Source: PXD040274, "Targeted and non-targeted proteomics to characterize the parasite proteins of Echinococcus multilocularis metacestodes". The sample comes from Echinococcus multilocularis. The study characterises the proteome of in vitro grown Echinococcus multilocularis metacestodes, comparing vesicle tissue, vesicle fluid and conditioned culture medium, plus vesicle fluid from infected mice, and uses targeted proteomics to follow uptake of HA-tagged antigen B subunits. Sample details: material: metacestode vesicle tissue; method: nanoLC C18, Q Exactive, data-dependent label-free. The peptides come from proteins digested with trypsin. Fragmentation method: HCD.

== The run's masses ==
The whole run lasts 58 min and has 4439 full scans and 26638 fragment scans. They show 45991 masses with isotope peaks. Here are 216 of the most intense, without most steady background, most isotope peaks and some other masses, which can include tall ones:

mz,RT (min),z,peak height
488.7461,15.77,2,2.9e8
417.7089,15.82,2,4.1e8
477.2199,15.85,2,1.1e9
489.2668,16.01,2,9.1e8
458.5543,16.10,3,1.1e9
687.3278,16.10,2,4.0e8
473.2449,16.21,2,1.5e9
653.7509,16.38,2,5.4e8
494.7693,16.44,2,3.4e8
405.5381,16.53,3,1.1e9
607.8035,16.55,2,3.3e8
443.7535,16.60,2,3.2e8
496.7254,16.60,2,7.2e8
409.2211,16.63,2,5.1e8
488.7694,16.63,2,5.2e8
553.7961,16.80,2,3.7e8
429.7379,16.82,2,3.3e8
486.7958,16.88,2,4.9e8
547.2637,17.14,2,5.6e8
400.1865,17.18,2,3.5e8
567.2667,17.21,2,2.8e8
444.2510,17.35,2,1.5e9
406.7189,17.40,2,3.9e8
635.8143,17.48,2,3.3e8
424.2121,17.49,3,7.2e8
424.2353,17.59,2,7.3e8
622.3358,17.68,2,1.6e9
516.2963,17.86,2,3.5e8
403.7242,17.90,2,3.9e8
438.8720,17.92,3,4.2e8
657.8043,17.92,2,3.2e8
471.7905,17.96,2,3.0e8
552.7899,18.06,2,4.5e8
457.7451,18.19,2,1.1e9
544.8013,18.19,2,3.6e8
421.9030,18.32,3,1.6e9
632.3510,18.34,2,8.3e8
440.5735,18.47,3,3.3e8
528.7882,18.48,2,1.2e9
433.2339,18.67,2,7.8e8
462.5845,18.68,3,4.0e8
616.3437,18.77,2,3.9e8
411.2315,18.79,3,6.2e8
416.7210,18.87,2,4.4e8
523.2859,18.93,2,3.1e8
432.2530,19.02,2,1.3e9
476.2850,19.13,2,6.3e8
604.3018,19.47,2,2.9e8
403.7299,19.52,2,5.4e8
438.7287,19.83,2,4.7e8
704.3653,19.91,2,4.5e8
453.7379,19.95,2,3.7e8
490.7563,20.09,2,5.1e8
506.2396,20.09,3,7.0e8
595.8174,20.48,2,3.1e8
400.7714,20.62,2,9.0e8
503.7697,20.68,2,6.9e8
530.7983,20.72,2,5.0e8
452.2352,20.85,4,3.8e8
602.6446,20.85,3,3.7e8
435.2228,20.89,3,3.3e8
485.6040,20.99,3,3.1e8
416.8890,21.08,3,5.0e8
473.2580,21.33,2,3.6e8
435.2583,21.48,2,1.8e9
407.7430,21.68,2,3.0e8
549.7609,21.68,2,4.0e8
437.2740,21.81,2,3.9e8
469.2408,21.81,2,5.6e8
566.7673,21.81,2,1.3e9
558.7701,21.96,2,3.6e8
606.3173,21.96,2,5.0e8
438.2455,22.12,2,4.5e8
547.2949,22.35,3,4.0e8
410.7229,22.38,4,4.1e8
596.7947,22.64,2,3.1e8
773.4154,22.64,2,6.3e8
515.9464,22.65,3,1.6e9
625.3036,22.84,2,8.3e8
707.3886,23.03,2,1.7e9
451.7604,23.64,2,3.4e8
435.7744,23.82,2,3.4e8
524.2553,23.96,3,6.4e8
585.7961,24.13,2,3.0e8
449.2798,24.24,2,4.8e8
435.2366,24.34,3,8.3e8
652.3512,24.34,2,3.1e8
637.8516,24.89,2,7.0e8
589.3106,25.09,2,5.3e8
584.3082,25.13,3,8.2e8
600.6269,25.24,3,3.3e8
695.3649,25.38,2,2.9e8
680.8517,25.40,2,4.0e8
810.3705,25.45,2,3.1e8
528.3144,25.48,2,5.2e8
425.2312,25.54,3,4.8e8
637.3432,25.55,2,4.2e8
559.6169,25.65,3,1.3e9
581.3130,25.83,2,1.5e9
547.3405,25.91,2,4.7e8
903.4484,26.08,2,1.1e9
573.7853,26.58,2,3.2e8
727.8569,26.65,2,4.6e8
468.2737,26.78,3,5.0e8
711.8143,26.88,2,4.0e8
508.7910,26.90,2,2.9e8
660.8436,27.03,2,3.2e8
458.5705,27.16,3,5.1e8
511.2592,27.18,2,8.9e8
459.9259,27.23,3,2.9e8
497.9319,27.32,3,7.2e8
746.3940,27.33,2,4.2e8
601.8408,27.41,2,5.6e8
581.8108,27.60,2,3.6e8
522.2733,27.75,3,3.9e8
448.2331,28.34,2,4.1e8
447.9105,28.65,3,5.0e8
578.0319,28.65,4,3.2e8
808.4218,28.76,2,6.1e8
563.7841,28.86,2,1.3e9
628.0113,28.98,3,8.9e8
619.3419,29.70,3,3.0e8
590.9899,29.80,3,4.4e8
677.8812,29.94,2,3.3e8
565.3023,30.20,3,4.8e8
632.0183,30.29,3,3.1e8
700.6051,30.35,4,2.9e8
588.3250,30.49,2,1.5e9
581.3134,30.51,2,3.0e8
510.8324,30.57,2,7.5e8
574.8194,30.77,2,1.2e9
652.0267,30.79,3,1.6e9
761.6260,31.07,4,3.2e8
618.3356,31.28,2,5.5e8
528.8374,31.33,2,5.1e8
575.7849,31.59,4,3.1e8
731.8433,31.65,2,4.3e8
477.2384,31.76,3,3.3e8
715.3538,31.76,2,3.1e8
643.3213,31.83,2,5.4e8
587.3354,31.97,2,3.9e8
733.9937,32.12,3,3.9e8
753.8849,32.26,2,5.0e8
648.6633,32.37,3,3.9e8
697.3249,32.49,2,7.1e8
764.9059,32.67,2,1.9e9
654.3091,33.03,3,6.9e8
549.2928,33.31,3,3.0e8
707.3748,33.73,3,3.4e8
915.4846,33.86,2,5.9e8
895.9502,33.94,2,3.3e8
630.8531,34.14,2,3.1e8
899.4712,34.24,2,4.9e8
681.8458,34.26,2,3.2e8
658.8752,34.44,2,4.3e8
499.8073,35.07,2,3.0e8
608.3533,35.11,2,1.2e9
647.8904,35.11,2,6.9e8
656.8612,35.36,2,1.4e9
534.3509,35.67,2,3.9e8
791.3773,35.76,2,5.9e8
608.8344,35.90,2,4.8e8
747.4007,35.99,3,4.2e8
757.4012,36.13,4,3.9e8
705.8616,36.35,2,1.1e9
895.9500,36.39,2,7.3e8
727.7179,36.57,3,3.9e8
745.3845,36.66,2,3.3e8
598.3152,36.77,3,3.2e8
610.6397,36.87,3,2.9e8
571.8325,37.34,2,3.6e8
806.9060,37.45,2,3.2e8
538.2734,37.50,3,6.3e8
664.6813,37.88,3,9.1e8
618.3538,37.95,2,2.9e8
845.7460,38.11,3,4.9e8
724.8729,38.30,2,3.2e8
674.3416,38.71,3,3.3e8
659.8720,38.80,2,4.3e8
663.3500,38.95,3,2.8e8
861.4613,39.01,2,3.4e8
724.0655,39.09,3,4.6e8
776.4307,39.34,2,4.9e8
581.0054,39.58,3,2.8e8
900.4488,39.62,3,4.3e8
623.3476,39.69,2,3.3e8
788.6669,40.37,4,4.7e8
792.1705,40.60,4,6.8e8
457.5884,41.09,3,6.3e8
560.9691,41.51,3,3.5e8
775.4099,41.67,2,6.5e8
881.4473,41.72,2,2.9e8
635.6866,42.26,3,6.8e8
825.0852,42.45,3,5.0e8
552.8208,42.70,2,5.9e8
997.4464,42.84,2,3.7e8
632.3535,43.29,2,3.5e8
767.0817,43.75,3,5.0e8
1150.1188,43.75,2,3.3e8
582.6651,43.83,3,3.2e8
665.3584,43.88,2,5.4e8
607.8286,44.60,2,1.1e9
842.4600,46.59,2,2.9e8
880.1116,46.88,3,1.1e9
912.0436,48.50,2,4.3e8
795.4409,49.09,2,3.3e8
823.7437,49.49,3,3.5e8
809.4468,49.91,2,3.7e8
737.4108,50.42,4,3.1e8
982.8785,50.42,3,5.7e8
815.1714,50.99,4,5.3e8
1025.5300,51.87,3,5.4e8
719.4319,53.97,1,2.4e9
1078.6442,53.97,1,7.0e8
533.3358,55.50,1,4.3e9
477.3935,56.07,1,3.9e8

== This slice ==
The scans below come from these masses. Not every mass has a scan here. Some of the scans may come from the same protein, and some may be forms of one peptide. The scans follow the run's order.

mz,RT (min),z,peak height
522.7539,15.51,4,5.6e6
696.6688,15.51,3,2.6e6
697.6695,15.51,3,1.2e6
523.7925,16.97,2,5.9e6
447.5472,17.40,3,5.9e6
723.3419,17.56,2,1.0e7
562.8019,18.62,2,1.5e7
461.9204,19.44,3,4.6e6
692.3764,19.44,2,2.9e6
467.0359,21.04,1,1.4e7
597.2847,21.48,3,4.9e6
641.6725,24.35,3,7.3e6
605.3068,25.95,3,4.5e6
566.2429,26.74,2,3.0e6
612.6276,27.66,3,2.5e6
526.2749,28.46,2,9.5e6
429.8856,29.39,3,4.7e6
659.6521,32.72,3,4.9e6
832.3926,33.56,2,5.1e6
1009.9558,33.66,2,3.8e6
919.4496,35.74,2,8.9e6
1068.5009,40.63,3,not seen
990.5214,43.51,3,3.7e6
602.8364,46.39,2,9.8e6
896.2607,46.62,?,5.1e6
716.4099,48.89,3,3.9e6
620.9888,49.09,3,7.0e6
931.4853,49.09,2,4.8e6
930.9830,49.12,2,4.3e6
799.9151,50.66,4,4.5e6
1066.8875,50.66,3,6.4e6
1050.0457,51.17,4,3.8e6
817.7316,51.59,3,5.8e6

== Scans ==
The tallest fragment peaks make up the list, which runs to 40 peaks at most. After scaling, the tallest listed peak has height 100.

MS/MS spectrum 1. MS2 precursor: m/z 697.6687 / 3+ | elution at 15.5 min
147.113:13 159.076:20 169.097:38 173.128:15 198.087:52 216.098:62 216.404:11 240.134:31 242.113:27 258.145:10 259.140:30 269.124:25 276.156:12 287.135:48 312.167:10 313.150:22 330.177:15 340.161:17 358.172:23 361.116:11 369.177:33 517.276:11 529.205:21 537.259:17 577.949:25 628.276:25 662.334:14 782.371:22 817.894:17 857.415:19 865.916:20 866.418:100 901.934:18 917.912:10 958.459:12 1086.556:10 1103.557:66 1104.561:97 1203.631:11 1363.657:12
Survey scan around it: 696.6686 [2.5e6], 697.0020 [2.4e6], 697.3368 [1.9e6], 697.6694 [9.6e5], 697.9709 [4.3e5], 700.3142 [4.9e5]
Match: ASGAAPAAEC(cam)VPESKKEEEK isolated at M+3
Conf.: 0.90
Protein: Large ribosomal subunit protein P1 (EmuJ_001195100, A0A068XUG9)
Fragment annotation: 147.113 y1, 159.076 b2, 198.087 b3-H2O, 216.098 b3, 240.134 internal AAP, 258.145 y2-H2O, 259.140 a4, 269.124 b4-H2O, 276.156 y2, 287.135 b4, 330.177 a5, 340.161 b5-H2O, 358.172 b5, 361.116 internal AEC(cam), 369.177 internal PAAE, 529.205 internal PAAEC(cam), 628.276 internal PAAEC(cam)V, 662.334 y5, 865.916 y15^2, 866.418 y15^2+i, 1103.557 y9, 1104.561 y9+i

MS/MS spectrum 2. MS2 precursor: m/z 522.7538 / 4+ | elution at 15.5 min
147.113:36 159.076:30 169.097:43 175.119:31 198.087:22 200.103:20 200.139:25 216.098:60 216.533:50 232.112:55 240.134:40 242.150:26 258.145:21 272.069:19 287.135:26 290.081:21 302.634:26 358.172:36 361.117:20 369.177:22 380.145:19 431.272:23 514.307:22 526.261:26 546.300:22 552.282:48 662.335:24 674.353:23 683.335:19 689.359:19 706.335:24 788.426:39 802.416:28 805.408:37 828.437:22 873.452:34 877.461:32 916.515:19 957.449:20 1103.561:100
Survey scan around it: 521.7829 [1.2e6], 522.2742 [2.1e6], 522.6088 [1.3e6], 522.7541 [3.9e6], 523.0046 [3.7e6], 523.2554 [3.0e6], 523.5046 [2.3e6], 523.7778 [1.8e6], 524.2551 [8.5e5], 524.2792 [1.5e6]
Match: ASGAAPAAEC(cam)VPESKKEEEK
Conf.: 0.90
Protein: Large ribosomal subunit protein P1 (EmuJ_001195100, A0A068XUG9)
Fragment annotation: 147.113 y1, 159.076 b2, 198.087 b3-H2O, 200.103 internal GAA, 216.098 b3, 240.134 internal AAP, 258.145 y2-H2O, 287.135 b4, 358.172 b5, 361.117 internal AEC(cam), 369.177 internal PAAE, 526.261 b7, 552.282 y9^2, 662.335 y5, 877.461 y7, 1103.561 y9

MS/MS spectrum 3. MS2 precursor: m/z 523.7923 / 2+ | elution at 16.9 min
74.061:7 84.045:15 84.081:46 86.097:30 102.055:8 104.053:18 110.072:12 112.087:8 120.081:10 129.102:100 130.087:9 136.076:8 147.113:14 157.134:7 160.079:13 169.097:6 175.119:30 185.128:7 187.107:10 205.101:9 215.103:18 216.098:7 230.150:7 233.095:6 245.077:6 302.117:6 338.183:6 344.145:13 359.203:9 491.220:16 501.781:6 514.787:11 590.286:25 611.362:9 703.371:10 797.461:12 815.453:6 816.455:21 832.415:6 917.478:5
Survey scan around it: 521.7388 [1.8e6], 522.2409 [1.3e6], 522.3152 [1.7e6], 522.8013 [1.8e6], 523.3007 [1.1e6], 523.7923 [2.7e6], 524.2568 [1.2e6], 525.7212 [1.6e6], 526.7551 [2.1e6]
Match: KAAELMVQR isolated at M+1
Conf.: 0.40
Protein: Myosin heavy chain non muscle (EmuJ_000479300, A0A068Y5H6), if the peptide is right
Fragment annotation: 84.045 Imm-E-H2O, 84.081 Imm-K-NH3, 86.097 Imm-L/I, 102.055 Imm-E, 104.053 Imm-M, 112.087 Imm-R-NH3, 175.119 y1, 514.787 prec-NH3^2, 917.478 y8

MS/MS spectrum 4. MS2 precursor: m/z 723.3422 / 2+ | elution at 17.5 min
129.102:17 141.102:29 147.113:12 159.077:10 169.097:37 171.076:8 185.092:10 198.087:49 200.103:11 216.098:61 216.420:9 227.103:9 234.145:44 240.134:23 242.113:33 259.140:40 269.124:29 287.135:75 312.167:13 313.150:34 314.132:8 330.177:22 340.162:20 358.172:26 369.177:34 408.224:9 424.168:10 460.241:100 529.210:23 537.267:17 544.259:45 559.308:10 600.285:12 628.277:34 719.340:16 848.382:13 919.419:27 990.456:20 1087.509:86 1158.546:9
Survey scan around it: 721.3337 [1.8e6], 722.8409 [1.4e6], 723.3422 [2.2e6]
Match: ASGAAPAAEC(cam)VPESK isolated at M+1
Conf.: 0.99
Protein: Large ribosomal subunit protein P1 (EmuJ_001195100, A0A068XUG9)
Fragment annotation: 129.102 y1-H2O, 141.102 internal AP-CO, 147.113 y1, 159.077 b2, 169.097 internal AP, 198.087 b3-H2O, 200.103 internal GAA, 216.098 b3, 227.103 internal PE, 234.145 y2, 240.134 internal AAP, 259.140 a4, 269.124 b4-H2O, 287.135 b4, 314.132 internal PES, 330.177 a5, 340.162 b5-H2O, 358.172 b5, 369.177 internal PAAE, 460.241 y4, 529.210 internal PAAEC(cam), 544.259 y10^2, 559.308 y5, 628.277 internal PAAEC(cam)V, 719.340 y6, 848.382 y7, 919.419 y8, 990.456 y9, 1087.509 y10, 1158.546 y11

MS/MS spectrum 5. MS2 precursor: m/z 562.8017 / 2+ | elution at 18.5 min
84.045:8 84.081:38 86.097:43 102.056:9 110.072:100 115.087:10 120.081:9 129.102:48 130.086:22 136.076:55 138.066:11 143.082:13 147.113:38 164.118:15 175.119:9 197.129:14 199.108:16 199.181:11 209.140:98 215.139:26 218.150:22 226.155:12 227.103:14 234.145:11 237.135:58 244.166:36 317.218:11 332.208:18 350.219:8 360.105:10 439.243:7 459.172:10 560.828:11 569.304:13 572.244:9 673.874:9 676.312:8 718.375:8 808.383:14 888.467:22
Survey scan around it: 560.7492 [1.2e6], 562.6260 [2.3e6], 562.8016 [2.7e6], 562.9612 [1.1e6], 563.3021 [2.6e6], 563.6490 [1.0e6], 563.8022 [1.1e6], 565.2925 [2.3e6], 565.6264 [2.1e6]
Match: HVLVDEDVAK
Conf.: 0.99
Protein: Integrin linked protein kinase (EmuJ_000954100, A0A068YEV4)
Fragment annotation: 84.045 Imm-E-H2O, 84.081 Imm-K-NH3, 86.097 Imm-L/I, 102.056 Imm-E, 110.072 Imm-H, 129.102 y1-H2O, 130.086 y1-NH3, 147.113 y1, 209.140 a2, 218.150 y2, 237.135 b2, 317.218 y3, 332.208 b3-H2O, 350.219 b3, 360.105 internal DED, 459.172 internal VDED, 676.312 y6, 808.383 b7, 888.467 y8

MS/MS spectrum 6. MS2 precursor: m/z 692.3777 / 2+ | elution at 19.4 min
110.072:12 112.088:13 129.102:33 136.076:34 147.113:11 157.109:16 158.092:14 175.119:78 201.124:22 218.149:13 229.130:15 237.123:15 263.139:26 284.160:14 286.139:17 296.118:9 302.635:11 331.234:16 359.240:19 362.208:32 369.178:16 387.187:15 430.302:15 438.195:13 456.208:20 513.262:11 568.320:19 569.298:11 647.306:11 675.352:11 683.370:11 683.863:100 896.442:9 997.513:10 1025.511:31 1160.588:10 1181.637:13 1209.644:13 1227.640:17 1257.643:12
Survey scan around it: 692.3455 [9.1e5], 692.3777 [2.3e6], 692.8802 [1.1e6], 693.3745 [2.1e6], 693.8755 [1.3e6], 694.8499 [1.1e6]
Match: RGLNVNQNEIAR
Conf.: 0.90
Protein: Coronin (EmuJ_000258300, A0A087W2Q2)
Fragment annotation: 112.088 Imm-R-NH3, 157.109 y1-H2O, 158.092 y1-NH3, 175.119 y1, 229.130 y2-NH3, 359.240 y3, 513.262 b9^2, 683.370 prec-H2O^2, 683.863 prec-NH3^2, 997.513 a9, 1025.511 b9, 1181.637 a11, 1209.644 b11, 1227.640 y11

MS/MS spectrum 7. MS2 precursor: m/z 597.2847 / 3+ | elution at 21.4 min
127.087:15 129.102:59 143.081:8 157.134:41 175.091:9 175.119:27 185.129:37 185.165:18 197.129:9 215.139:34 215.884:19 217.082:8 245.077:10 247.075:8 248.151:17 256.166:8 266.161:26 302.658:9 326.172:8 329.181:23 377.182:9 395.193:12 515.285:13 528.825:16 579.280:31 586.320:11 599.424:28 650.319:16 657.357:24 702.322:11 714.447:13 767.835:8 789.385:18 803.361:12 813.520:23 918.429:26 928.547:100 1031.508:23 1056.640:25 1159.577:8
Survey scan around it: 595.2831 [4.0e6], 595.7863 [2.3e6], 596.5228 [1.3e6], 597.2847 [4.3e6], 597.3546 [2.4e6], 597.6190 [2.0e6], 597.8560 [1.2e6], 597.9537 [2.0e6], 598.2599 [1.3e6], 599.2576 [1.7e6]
Match: LAAMDEQLENENKER
Conf.: 0.99
Protein: Myosin heavy chain non muscle (EmuJ_000479300, A0A068Y5H6)
Fragment annotation: 157.134 a2, 175.119 y1, 185.129 b2, 256.166 b3, 395.193 y6^2, 702.322 y11^2, 767.835 y12^2, 789.385 y6, 803.361 y13^2, 918.429 y7, 1031.508 y8, 1159.577 y9

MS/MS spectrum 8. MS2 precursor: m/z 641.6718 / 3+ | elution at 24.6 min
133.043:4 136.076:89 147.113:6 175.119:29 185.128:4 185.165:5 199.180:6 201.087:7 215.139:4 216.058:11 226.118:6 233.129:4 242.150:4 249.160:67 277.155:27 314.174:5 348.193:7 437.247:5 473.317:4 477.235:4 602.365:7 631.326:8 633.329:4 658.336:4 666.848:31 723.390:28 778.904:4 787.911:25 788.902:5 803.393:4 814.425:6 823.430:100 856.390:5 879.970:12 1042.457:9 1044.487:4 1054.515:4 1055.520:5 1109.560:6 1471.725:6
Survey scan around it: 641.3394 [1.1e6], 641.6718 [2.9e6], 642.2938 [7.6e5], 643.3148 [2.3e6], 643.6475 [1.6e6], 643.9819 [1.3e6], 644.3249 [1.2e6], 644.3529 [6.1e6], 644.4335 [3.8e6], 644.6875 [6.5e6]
Match: YLAEIATASERDEVAKR isolated at M+1
Conf.: 0.90
Protein: 14-3-3 protein epsilon (EmuJ_000231300, A0A087W1V5)
Fragment annotation: 136.076 Imm-Y, 175.119 y1, 185.128 internal LA, 201.087 internal AE, 249.160 a2, 277.155 b2, 314.174 internal LAE, 348.193 b3, 437.247 y7^2, 473.317 y4, 477.235 b4, 602.365 y5, 631.326 y11^2, 658.336 y12-NH3^2, 666.848 y12^2, 723.390 y13^2, 778.904 y14-H2O^2, 787.911 y14^2, 814.425 y15-H2O^2, 823.430 y15^2, 879.970 y16^2

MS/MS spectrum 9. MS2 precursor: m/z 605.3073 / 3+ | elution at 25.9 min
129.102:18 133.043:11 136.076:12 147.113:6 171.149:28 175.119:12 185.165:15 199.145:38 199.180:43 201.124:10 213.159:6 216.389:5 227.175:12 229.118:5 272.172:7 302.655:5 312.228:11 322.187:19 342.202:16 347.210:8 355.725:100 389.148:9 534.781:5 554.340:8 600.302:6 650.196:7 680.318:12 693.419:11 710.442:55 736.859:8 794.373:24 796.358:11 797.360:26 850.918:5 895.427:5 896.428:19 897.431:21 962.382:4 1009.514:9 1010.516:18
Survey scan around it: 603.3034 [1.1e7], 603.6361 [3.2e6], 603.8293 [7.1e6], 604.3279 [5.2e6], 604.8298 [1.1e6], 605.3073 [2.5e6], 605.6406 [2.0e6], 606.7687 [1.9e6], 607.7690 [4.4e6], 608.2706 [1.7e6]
Match: LLDLC(cam)MNEDPGKRPR
Conf.: 0.99
Protein: Integrin linked protein kinase (EmuJ_000954100, A0A068YEV4)
Fragment annotation: 133.043 Imm-C(cam), 175.119 y1, 199.180 a2, 201.124 internal LD-CO, 227.175 b2, 229.118 internal LD, 272.172 y2, 342.202 b3, 347.210 y6-NH3^2, 355.725 y6^2, 389.148 internal DLC(cam), 534.781 y9^2, 600.302 y10^2, 680.318 y11^2, 693.419 y6-NH3, 710.442 y6, 736.859 y12^2, 794.373 y13^2, 850.918 y14^2

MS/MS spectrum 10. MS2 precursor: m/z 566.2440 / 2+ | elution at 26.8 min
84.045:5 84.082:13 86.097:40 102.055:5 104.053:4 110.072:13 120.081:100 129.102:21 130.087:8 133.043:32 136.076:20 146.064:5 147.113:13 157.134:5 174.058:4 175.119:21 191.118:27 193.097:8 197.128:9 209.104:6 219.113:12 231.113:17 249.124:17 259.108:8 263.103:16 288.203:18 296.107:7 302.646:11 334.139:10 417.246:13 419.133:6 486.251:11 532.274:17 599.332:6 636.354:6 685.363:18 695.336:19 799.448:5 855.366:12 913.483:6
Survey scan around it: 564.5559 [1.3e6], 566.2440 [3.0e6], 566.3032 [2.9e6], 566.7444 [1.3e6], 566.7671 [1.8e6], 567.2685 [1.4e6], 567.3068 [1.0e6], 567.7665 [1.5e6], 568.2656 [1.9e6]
Match: EFC(cam)YDEIR
Conf.: 0.99
Protein: Coronin (EmuJ_000258300, A0A087W2Q2)
Fragment annotation: 84.045 Imm-E-H2O, 86.097 Imm-L/I, 102.055 a1, 120.081 Imm-F, 133.043 Imm-C(cam), 136.076 Imm-Y, 175.119 y1, 249.124 a2, 259.108 b2-H2O, 288.203 y2, 417.246 y3, 532.274 y4, 695.336 y5, 855.366 y6

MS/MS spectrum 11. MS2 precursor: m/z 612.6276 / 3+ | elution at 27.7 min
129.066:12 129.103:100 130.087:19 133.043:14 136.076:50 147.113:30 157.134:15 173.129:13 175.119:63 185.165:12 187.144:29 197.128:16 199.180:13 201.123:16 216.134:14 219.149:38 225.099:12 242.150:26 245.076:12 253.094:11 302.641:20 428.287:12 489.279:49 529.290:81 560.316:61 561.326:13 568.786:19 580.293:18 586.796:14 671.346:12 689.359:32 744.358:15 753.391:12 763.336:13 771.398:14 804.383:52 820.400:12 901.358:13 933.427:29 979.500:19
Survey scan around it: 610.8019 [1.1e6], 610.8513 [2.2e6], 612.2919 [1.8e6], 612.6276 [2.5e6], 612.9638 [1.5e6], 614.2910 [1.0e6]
Match: SKQNLEAMEDEASNLR isolated at M+1
Conf.: 0.99
Protein: Myosin heavy chain non muscle (EmuJ_000479300, A0A068Y5H6)
Fragment annotation: 175.119 y1, 216.134 b2, 489.279 y4, 560.316 y5, 671.346 y6-H2O, 689.359 y6, 753.391 b7-H2O, 771.398 b7, 804.383 y7, 933.427 y8

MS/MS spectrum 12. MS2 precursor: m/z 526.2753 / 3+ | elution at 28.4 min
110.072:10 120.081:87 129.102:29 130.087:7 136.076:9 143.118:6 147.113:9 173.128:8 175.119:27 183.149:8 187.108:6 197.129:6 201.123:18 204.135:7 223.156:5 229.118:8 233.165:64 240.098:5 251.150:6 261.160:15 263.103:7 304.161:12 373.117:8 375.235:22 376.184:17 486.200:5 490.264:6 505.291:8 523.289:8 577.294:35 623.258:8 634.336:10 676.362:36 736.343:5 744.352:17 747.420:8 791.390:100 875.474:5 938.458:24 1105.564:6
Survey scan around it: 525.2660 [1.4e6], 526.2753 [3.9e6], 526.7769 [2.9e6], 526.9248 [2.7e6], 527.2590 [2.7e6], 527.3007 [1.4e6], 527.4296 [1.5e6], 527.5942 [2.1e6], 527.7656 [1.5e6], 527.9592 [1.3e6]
Match: VEQ(deam)LTEQLEAMKR isolated at M+1
Conf.: 0.80
Alternatives: VEQLTEQLEAMKR isolated at M+2 (prob. 0.10)
Protein: Myosin heavy chain non muscle (EmuJ_000479300, A0A068Y5H6)
Fragment annotation for the first candidate: 175.119 y1, 201.123 a2, 229.118 b2, 505.291 y4, 634.336 y5, 747.420 y6, 875.474 y7, 1105.564 y9

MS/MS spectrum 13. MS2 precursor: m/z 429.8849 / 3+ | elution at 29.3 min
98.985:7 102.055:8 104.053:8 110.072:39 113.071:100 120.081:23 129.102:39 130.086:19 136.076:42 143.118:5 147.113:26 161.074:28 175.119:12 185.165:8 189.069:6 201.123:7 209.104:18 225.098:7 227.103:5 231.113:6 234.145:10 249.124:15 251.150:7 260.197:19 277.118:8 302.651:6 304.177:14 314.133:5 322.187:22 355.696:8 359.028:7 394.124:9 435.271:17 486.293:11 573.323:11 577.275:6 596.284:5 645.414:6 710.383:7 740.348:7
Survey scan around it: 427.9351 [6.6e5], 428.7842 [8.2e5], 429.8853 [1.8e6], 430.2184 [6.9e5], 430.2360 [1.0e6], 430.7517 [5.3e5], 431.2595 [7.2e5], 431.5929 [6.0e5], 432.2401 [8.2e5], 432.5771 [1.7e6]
Match: GMEFLHSPELK
Conf.: 0.99
Protein: Integrin linked protein kinase (EmuJ_000954100, A0A068YEV4)
Fragment annotation: 102.055 Imm-E, 104.053 Imm-M, 110.072 Imm-H, 120.081 Imm-F, 129.102 y1-H2O, 130.086 y1-NH3, 147.113 y1, 161.074 a2, 189.069 b2, 260.197 y2, 314.133 internal SPE, 355.696 y6^2, 486.293 y4, 573.323 y5, 710.383 y6

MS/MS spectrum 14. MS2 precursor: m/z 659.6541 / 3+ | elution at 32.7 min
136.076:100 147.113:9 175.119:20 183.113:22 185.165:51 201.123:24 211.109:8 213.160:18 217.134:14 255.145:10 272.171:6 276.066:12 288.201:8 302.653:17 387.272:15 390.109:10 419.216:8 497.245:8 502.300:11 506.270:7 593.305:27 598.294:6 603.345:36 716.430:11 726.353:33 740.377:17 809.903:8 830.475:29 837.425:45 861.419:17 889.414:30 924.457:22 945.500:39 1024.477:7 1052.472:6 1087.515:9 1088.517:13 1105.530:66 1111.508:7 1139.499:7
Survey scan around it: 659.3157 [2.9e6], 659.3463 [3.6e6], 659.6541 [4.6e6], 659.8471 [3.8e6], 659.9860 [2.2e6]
Match: EVESSVQELRDDLEAEK isolated at M+1
Conf.: 0.55
Protein: Myosin heavy chain non muscle (EmuJ_000479300, A0A068Y5H6), if the peptide is right
Fragment annotation: 147.113 y1, 201.123 a2, 211.109 b2-H2O, 809.903 y14^2

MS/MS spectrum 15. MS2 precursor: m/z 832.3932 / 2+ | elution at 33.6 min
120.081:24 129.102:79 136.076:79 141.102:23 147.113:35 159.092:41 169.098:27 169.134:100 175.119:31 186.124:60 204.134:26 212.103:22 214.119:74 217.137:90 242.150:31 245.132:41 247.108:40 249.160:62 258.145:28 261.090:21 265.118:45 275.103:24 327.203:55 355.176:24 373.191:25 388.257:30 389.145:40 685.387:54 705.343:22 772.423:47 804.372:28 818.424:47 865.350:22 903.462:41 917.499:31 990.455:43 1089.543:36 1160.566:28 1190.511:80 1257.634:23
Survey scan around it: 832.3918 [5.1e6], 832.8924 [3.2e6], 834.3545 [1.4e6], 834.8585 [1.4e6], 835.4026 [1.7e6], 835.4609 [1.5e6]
Match: EYNPAWMSPEALQK
Conf.: 0.99
Protein: Integrin linked protein kinase (EmuJ_000954100, A0A068YEV4)
Fragment annotation: 129.102 y1-H2O, 136.076 Imm-Y, 147.113 y1, 159.092 Imm-W, 258.145 y2-NH3, 265.118 a2, 275.103 b2-H2O, 355.176 internal PAW, 388.257 y3, 389.145 b3-H2O, 685.387 y6, 772.423 y7, 903.462 y8, 1089.543 y9, 1257.634 y11

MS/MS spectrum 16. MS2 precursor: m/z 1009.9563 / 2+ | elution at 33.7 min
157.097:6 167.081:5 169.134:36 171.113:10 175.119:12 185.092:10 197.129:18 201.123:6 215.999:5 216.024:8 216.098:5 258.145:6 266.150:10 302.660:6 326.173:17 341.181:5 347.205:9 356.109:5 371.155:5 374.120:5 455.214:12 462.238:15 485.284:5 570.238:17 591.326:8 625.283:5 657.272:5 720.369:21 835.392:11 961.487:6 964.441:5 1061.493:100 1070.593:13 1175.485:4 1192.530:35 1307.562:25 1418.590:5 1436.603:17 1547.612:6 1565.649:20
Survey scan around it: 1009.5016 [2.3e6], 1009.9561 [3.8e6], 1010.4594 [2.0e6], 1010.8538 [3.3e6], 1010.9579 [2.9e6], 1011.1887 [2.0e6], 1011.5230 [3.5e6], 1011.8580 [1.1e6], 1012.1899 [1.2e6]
Match: IGSPVEEDMPEDEMLTAR
Conf.: 0.99
Protein: Integrin linked protein kinase (EmuJ_000954100, A0A068YEV4)
Fragment annotation: 157.097 internal SP-CO, 167.081 internal SP-H2O, 169.134 internal PV-CO, 171.113 b2, 175.119 y1, 185.092 internal SP, 197.129 internal PV, 258.145 b3, 326.173 internal PVE, 341.181 internal GSPV, 347.205 y3, 356.109 internal EED-H2O, 374.120 internal EED, 455.214 internal PVEE, 570.238 internal PVEED, 591.326 y5, 720.369 y6, 835.392 y7, 964.441 y8, 1061.493 y9, 1192.530 y10, 1307.562 y11, 1418.590 y12-H2O, 1436.603 y12, 1565.649 y13

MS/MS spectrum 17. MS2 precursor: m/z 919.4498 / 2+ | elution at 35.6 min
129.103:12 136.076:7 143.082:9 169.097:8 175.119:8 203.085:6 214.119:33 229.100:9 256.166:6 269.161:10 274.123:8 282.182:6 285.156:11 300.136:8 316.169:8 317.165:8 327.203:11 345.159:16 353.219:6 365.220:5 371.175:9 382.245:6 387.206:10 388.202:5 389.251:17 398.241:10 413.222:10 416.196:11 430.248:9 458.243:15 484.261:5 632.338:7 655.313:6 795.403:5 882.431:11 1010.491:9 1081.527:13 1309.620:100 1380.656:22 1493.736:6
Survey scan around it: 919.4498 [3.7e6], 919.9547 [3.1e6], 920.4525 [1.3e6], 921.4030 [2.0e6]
Match: AAAMLAPMAQSYGADLTR
Conf.: 0.99
Protein: Integrin linked protein kinase (EmuJ_000954100, A0A068YEV4)
Fragment annotation: 136.076 Imm-Y, 143.082 b2, 169.097 internal AP, 175.119 y1, 203.085 internal AM, 214.119 b3, 229.100 internal PM, 274.123 internal AAM, 282.182 internal LAP, 300.136 internal APM, 316.169 internal AML, 317.165 a4, 345.159 b4, 371.175 internal APMA, 387.206 internal AAML, 389.251 y3, 413.222 internal MLAP, 430.248 a5, 458.243 b5, 632.338 y6, 655.313 y12^2, 795.403 y7, 882.431 y8, 1010.491 y9, 1081.527 y10, 1309.620 y12, 1380.656 y13, 1493.736 y14

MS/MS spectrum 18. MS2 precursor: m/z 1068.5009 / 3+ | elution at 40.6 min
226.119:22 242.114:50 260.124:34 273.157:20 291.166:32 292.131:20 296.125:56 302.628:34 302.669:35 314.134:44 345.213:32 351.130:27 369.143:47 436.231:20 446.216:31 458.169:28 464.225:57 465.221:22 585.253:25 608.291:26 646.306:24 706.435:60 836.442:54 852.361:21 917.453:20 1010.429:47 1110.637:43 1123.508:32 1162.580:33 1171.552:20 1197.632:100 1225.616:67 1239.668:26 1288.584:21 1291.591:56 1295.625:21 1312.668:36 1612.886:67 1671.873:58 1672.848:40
Match: KSVLYQDDLYPDTVGDTPALSADEWMSGK isolated at M+2
Conf.: 0.90
Protein: Coronin (EmuJ_000258300, A0A087W2Q2)
Fragment annotation: 273.157 y3-H2O, 291.166 y3, 296.125 internal PDT-H2O, 314.134 internal PDT, 585.253 internal PDTVGD, 608.291 y5, 646.306 y12^2, 852.361 y7, 1010.429 y9, 1123.508 y10, 1225.616 b10, 1291.591 y12

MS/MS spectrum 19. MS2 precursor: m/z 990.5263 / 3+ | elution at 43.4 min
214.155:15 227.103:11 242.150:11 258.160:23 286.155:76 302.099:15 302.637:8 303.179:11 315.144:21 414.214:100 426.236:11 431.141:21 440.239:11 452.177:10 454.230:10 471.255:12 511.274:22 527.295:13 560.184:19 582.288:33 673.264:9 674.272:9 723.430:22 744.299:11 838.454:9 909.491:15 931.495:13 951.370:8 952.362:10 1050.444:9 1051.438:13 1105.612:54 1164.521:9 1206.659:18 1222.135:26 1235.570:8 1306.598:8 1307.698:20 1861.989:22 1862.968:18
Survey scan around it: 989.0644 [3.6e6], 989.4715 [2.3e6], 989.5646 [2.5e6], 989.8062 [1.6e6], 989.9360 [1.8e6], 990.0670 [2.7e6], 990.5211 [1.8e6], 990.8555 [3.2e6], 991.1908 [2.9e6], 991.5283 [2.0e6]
Match: VWQIPEGGLQPETNLTTPVADLVAHQR
Conf.: 0.99
Protein: Coronin (EmuJ_000258300, A0A087W2Q2)
Fragment annotation: 214.155 internal QI-CO, 227.103 internal PE, 242.150 internal QI, 258.160 a2, 286.155 b2, 303.179 y2, 315.144 internal WQ, 414.214 b3, 440.239 y3, 454.230 internal PEGGL, 511.274 y4, 527.295 b4, 582.288 internal PEGGLQ, 723.430 y6, 838.454 y7, 909.491 y8, 931.495 y17^2, 1105.612 y10, 1206.659 y11, 1222.135 y23^2, 1307.698 y12, 1861.989 y17

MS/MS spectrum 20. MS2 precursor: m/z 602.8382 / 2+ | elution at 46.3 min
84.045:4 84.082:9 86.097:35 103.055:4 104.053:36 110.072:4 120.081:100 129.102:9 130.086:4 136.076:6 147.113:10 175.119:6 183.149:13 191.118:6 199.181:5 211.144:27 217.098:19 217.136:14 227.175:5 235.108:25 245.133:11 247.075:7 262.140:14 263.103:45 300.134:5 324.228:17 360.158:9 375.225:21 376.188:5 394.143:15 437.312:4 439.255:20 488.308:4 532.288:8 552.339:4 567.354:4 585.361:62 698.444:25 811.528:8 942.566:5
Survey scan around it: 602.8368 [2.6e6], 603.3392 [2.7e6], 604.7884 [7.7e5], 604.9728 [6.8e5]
Match: FDMLLPLLDK
Conf.: 0.99
Protein: Integrin linked protein kinase (EmuJ_000954100, A0A068YEV4)
Fragment annotation: 84.082 Imm-K-NH3, 86.097 Imm-L/I, 104.053 Imm-M, 120.081 Imm-F, 129.102 y1-H2O, 130.086 y1-NH3, 147.113 y1, 183.149 internal LP-CO, 199.181 internal LL-CO, 211.144 internal LP, 217.136 internal ML-CO, 227.175 internal LL, 235.108 a2, 245.133 internal ML, 247.075 internal DM, 262.140 y2, 263.103 b2, 324.228 internal LLP, 360.158 internal DML, 375.225 y3, 394.143 b3, 437.312 internal LLPL, 439.255 internal PLLD, 488.308 y4, 567.354 y5-H2O, 585.361 y5, 698.444 y6, 811.528 y7, 942.566 y8

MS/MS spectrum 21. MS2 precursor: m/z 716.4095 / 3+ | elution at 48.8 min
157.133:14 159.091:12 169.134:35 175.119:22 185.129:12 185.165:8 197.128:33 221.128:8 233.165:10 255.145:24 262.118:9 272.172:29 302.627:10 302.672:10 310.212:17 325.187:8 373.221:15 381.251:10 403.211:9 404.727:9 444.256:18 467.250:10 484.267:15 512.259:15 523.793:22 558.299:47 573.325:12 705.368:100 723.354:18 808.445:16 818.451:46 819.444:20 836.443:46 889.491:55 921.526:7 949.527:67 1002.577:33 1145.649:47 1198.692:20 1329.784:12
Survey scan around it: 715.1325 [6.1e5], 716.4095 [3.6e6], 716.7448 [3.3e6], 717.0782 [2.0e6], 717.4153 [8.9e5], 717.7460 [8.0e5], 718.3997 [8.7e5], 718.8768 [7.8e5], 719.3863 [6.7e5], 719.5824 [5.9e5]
Match: IFNHPNILPVLAIFNATPR
Conf.: 0.99
Protein: Integrin linked protein kinase (EmuJ_000954100, A0A068YEV4)
Fragment annotation: 157.133 internal LA-CO, 169.134 internal PV-CO, 175.119 y1, 185.129 internal LA, 197.128 internal PV, 233.165 a2, 255.145 y2-NH3, 262.118 internal FN, 272.172 y2, 310.212 internal LPV, 325.187 internal PNI, 373.221 y3, 381.251 internal PVLA, 444.256 y4, 484.267 a4, 512.259 b4, 523.793 b9^2, 558.299 y5, 573.325 b10^2, 705.368 y6, 723.354 b6, 808.445 a7, 818.451 y7, 836.443 b7, 889.491 y8, 921.526 a8, 949.527 b8, 1002.577 y9, 1145.649 b10, 1198.692 y11

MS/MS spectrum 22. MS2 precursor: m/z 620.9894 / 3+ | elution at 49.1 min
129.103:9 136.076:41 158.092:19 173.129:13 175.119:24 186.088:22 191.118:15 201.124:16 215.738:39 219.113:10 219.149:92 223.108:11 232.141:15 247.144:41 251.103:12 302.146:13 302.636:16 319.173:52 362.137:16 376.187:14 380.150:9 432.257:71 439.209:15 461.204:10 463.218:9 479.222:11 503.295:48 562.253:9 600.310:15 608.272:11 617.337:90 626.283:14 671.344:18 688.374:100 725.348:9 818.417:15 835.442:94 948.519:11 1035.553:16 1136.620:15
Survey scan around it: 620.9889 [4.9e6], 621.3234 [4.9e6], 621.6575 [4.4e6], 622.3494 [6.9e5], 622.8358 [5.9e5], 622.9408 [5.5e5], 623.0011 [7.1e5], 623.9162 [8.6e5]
Match: FVESYVTSLFANALSGR
Conf.: 0.99
Protein: Large ribosomal subunit protein P1 (EmuJ_001195100, A0A068XUG9)
Fragment annotation: 136.076 Imm-Y, 158.092 y1-NH3, 173.129 internal VT-CO, 175.119 y1, 186.088 internal AN, 191.118 internal FA-CO, 201.124 internal VT, 219.113 internal FA, 219.149 a2, 223.108 internal SY-CO, 232.141 y2, 247.144 b2, 251.103 internal SY, 302.146 y3-NH3, 319.173 y3, 376.187 b3, 432.257 y4, 463.218 b4, 503.295 y5, 600.310 y6-NH3, 608.272 b5-H2O, 617.337 y6, 626.283 b5, 671.344 y7-NH3, 688.374 y7, 725.348 b6, 818.417 y8-NH3, 835.442 y8, 948.519 y9, 1035.553 y10

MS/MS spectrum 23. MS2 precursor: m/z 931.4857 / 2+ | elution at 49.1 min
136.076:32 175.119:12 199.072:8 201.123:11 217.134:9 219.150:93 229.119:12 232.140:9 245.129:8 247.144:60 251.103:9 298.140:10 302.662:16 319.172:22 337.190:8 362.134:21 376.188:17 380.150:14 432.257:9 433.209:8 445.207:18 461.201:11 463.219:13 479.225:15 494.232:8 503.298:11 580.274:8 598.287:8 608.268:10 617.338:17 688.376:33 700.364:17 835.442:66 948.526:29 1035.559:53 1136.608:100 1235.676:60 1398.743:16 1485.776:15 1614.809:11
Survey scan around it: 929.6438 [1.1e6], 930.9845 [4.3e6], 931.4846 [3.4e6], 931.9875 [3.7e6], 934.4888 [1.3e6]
Match: FVESYVTSLFANALSGR isolated at M+1
Conf.: 0.90
Protein: Large ribosomal subunit protein P1 (EmuJ_001195100, A0A068XUG9)
Fragment annotation: 136.076 Imm-Y, 175.119 y1, 201.123 internal VT, 219.150 a2, 229.119 internal VE, 232.140 y2, 247.144 b2, 251.103 internal SY, 319.172 y3, 376.188 b3, 432.257 y4, 445.207 b4-H2O, 463.219 b4, 503.298 y5, 608.268 b5-H2O, 617.338 y6, 688.376 y7, 835.442 y8, 948.526 y9, 1035.559 y10, 1136.608 y11, 1235.676 y12, 1398.743 y13, 1485.776 y14, 1614.809 y15

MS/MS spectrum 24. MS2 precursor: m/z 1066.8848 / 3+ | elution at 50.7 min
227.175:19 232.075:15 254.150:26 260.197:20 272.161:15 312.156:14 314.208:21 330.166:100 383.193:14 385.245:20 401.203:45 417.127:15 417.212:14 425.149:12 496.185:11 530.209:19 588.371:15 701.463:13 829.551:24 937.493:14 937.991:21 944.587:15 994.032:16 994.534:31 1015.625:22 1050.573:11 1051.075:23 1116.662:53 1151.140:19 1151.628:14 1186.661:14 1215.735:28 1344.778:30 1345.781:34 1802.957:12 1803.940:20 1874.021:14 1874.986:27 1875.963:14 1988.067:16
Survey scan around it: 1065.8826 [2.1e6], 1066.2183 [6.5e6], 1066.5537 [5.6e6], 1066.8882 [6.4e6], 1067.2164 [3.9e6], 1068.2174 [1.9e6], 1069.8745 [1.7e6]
Match: SEIAC(cam)TYASLILADDDIEVTADKLNTLLK isolated at M+3
Conf.: 0.99
Protein: Large ribosomal subunit protein P1 (EmuJ_001195100, A0A068XUG9)
Fragment annotation: 227.175 internal LI, 232.075 internal AC(cam), 254.150 internal ASL-H2O, 260.197 y2, 272.161 internal ASL, 312.156 b3-H2O, 314.208 internal SLI, 330.166 b3, 383.193 b4-H2O, 385.245 internal ASLI, 401.203 b4, 417.127 internal ADDD, 425.149 internal C(cam)TY, 496.185 internal AC(cam)TY, 588.371 y5, 701.463 y6, 829.551 y7, 937.493 y17^2, 937.991 y17^2+i, 944.587 y8, 994.032 y18^2, 994.534 y18^2+i, 1015.625 y9, 1050.573 y19^2, 1051.075 y19^2+i, 1116.662 y10, 1215.735 y11, 1344.778 y12, 1345.781 y12+i, 1802.957 y16

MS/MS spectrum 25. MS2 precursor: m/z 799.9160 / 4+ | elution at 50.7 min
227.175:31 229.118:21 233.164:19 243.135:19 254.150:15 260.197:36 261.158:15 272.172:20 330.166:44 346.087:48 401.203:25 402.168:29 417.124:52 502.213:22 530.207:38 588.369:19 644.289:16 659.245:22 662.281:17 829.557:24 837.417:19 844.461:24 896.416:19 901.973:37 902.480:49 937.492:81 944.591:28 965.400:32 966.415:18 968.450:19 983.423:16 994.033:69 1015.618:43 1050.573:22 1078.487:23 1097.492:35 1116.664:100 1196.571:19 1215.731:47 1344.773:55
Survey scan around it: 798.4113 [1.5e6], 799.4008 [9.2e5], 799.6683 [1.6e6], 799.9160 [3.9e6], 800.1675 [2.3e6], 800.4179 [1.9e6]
Match: SEIAC(cam)TYASLILADDDIEVTADKLNTLLK isolated at M+1
Conf.: 0.99
Protein: Large ribosomal subunit protein P1 (EmuJ_001195100, A0A068XUG9)
Fragment annotation: 227.175 internal LI, 229.118 internal DI, 243.135 internal EI, 260.197 y2, 330.166 b3, 346.087 internal DDD, 401.203 b4, 417.124 internal ADDD, 588.369 y5, 662.281 b6, 829.557 y7, 844.461 y15^2, 901.973 y16^2, 902.480 y16^2+i, 937.492 y17^2, 965.400 b9-H2O, 983.423 b9, 994.033 y18^2, 1015.618 y9, 1050.573 y19^2, 1078.487 b10-H2O, 1116.664 y10, 1215.731 y11, 1344.773 y12

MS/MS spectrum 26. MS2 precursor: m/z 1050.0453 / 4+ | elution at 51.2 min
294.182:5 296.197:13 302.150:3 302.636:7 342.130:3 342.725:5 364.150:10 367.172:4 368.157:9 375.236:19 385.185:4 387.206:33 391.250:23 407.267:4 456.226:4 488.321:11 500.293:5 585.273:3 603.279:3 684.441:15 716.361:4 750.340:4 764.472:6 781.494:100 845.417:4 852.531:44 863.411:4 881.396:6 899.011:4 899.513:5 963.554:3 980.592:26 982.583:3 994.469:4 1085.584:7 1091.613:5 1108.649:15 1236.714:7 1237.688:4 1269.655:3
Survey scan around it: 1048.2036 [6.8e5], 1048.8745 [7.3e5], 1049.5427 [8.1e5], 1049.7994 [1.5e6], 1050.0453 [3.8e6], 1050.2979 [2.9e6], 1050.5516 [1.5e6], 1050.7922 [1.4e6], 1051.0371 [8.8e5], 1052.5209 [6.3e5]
Match: LC(cam)LISEFMPFGSLYGLLHPSPQSQQQQQQAPPVISLR isolated at M+2
Conf.: 0.85
Protein: Integrin linked protein kinase (EmuJ_000954100, A0A068YEV4)
Fragment annotation: 294.182 internal PPV, 302.150 internal PFG, 342.725 y6^2, 364.150 internal SEF, 375.236 y3, 385.185 internal QQQ, 387.206 b3, 391.250 y7^2, 407.267 internal PPVI, 488.321 y4, 500.293 b4, 684.441 y6, 716.361 b6, 764.472 y7-NH3, 781.494 y7, 845.417 b7-H2O, 852.531 y8, 980.592 y9, 994.469 b8, 1091.613 y10-NH3, 1108.649 y10, 1236.714 y11

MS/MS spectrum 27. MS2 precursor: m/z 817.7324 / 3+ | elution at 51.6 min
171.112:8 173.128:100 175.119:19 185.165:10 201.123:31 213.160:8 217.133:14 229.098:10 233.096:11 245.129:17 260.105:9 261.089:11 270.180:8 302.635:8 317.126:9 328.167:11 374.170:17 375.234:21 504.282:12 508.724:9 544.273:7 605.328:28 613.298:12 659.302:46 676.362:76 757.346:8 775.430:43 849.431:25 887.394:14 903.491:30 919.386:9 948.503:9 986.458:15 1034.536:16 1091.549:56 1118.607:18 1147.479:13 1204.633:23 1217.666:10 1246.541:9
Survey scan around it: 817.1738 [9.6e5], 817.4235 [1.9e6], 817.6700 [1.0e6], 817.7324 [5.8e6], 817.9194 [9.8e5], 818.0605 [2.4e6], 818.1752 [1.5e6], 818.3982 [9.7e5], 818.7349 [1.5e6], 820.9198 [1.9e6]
Match: MEPFEGLDPMVIGMQVATESLR isolated at M+1
Conf.: 0.99
Protein: Integrin linked protein kinase (EmuJ_000954100, A0A068YEV4)
Fragment annotation: 171.112 internal GL, 173.128 internal SL-CO, 175.119 y1, 185.165 internal VI-CO, 201.123 internal SL, 213.160 internal VI, 217.133 internal PF-CO, 229.098 internal PM, 233.096 a2, 245.129 internal PF, 260.105 internal MQ, 261.089 b2, 270.180 internal VIG, 317.126 internal GMQ, 328.167 internal PMV, 374.170 internal EPF, 375.234 y3, 504.282 y4, 544.273 internal PFEGL, 605.328 y5, 659.302 internal PFEGLD, 676.362 y6, 775.430 y7, 903.491 y8, 919.386 b8, 1034.536 y9, 1091.549 y10, 1147.479 b10, 1204.633 y11, 1246.541 b11

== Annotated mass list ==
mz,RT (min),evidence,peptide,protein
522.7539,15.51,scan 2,ASGAAPAAEC(cam)VPESKKEEEK,Large ribosomal subunit protein P1 (A0A068XUG9)
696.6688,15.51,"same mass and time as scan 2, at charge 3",ASGAAPAAEC(cam)VPESKKEEEK,Large ribosomal subunit protein P1 (A0A068XUG9)
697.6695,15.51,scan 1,ASGAAPAAEC(cam)VPESKKEEEK isolated at M+3,Large ribosomal subunit protein P1 (A0A068XUG9)
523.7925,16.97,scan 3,KAAELMVQR isolated at M+1 (only a guess),"Myosin heavy chain non muscle (A0A068Y5H6), if the peptide is right"
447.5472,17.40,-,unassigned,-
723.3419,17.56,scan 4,ASGAAPAAEC(cam)VPESK isolated at M+1,Large ribosomal subunit protein P1 (A0A068XUG9)
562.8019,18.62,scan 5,HVLVDEDVAK,Integrin linked protein kinase (A0A068YEV4)
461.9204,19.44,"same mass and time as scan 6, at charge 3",RGLNVNQNEIAR,Coronin (A0A087W2Q2)
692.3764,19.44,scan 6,RGLNVNQNEIAR,Coronin (A0A087W2Q2)
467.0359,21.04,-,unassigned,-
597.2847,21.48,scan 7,LAAMDEQLENENKER,Myosin heavy chain non muscle (A0A068Y5H6)
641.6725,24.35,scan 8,YLAEIATASERDEVAKR isolated at M+1,14-3-3 protein epsilon (A0A087W1V5)
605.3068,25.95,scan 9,LLDLC(cam)MNEDPGKRPR,Integrin linked protein kinase (A0A068YEV4)
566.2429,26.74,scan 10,EFC(cam)YDEIR,Coronin (A0A087W2Q2)
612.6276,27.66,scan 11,SKQNLEAMEDEASNLR isolated at M+1,Myosin heavy chain non muscle (A0A068Y5H6)
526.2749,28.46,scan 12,VEQ(deam)LTEQLEAMKR isolated at M+1 (uncertain),Myosin heavy chain non muscle (A0A068Y5H6)
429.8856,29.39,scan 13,GMEFLHSPELK,Integrin linked protein kinase (A0A068YEV4)
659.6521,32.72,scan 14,EVESSVQELRDDLEAEK isolated at M+1 (uncertain),"Myosin heavy chain non muscle (A0A068Y5H6), if the peptide is right"
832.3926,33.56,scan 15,EYNPAWMSPEALQK,Integrin linked protein kinase (A0A068YEV4)
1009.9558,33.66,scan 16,IGSPVEEDMPEDEMLTAR,Integrin linked protein kinase (A0A068YEV4)
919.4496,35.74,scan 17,AAAMLAPMAQSYGADLTR,Integrin linked protein kinase (A0A068YEV4)
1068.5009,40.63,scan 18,KSVLYQDDLYPDTVGDTPALSADEWMSGK isolated at M+2,Coronin (A0A087W2Q2)
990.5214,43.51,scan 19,VWQIPEGGLQPETNLTTPVADLVAHQR,Coronin (A0A087W2Q2)
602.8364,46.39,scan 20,FDMLLPLLDK,Integrin linked protein kinase (A0A068YEV4)
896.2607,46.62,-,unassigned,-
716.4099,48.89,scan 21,IFNHPNILPVLAIFNATPR,Integrin linked protein kinase (A0A068YEV4)
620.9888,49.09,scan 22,FVESYVTSLFANALSGR,Large ribosomal subunit protein P1 (A0A068XUG9)
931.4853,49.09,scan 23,FVESYVTSLFANALSGR isolated at M+1,Large ribosomal subunit protein P1 (A0A068XUG9)
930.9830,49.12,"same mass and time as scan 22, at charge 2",FVESYVTSLFANALSGR,Large ribosomal subunit protein P1 (A0A068XUG9)
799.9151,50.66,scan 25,SEIAC(cam)TYASLILADDDIEVTADKLNTLLK isolated at M+1,Large ribosomal subunit protein P1 (A0A068XUG9)
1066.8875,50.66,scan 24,SEIAC(cam)TYASLILADDDIEVTADKLNTLLK isolated at M+3,Large ribosomal subunit protein P1 (A0A068XUG9)
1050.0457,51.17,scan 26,LC(cam)LISEFMPFGSLYGLLHPSPQSQQQQQQAPPVISLR isolated at M+2,Integrin linked protein kinase (A0A068YEV4)
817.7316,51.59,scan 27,MEPFEGLDPMVIGMQVATESLR isolated at M+1,Integrin linked protein kinase (A0A068YEV4)

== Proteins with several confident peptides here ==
- Scans 1, 2, 4, 22, 23, 24 and 25: 4 peptides of Large ribosomal subunit protein P1 (EmuJ_001195100, A0A068XUG9). These scans cover residues 5-33, 39-55 and 84-103 of its 121 residues.
- Scans 5, 9, 13, 15, 16, 17, 20, 21, 26 and 27: 10 peptides of Integrin linked protein kinase (EmuJ_000954100, A0A068YEV4). These scans cover residues 145-162, 247-302, 314-324, 334-361, 377-390, 416-437 and 451-475 of its 487 residues.
- Scans 6, 10, 18 and 19: 4 peptides of Coronin (EmuJ_000258300, A0A087W2Q2). These scans cover residues 43-50, 129-155, 344-355 and 375-403 of its 525 residues.
- Scans 7, 11 and 12: 3 peptides of Myosin heavy chain non muscle (EmuJ_000479300, A0A068Y5H6). These scans cover residues 1213-1225, 1831-1845 and 1890-1905 of its 1990 residues. Scans 3 and 14 may belong here too.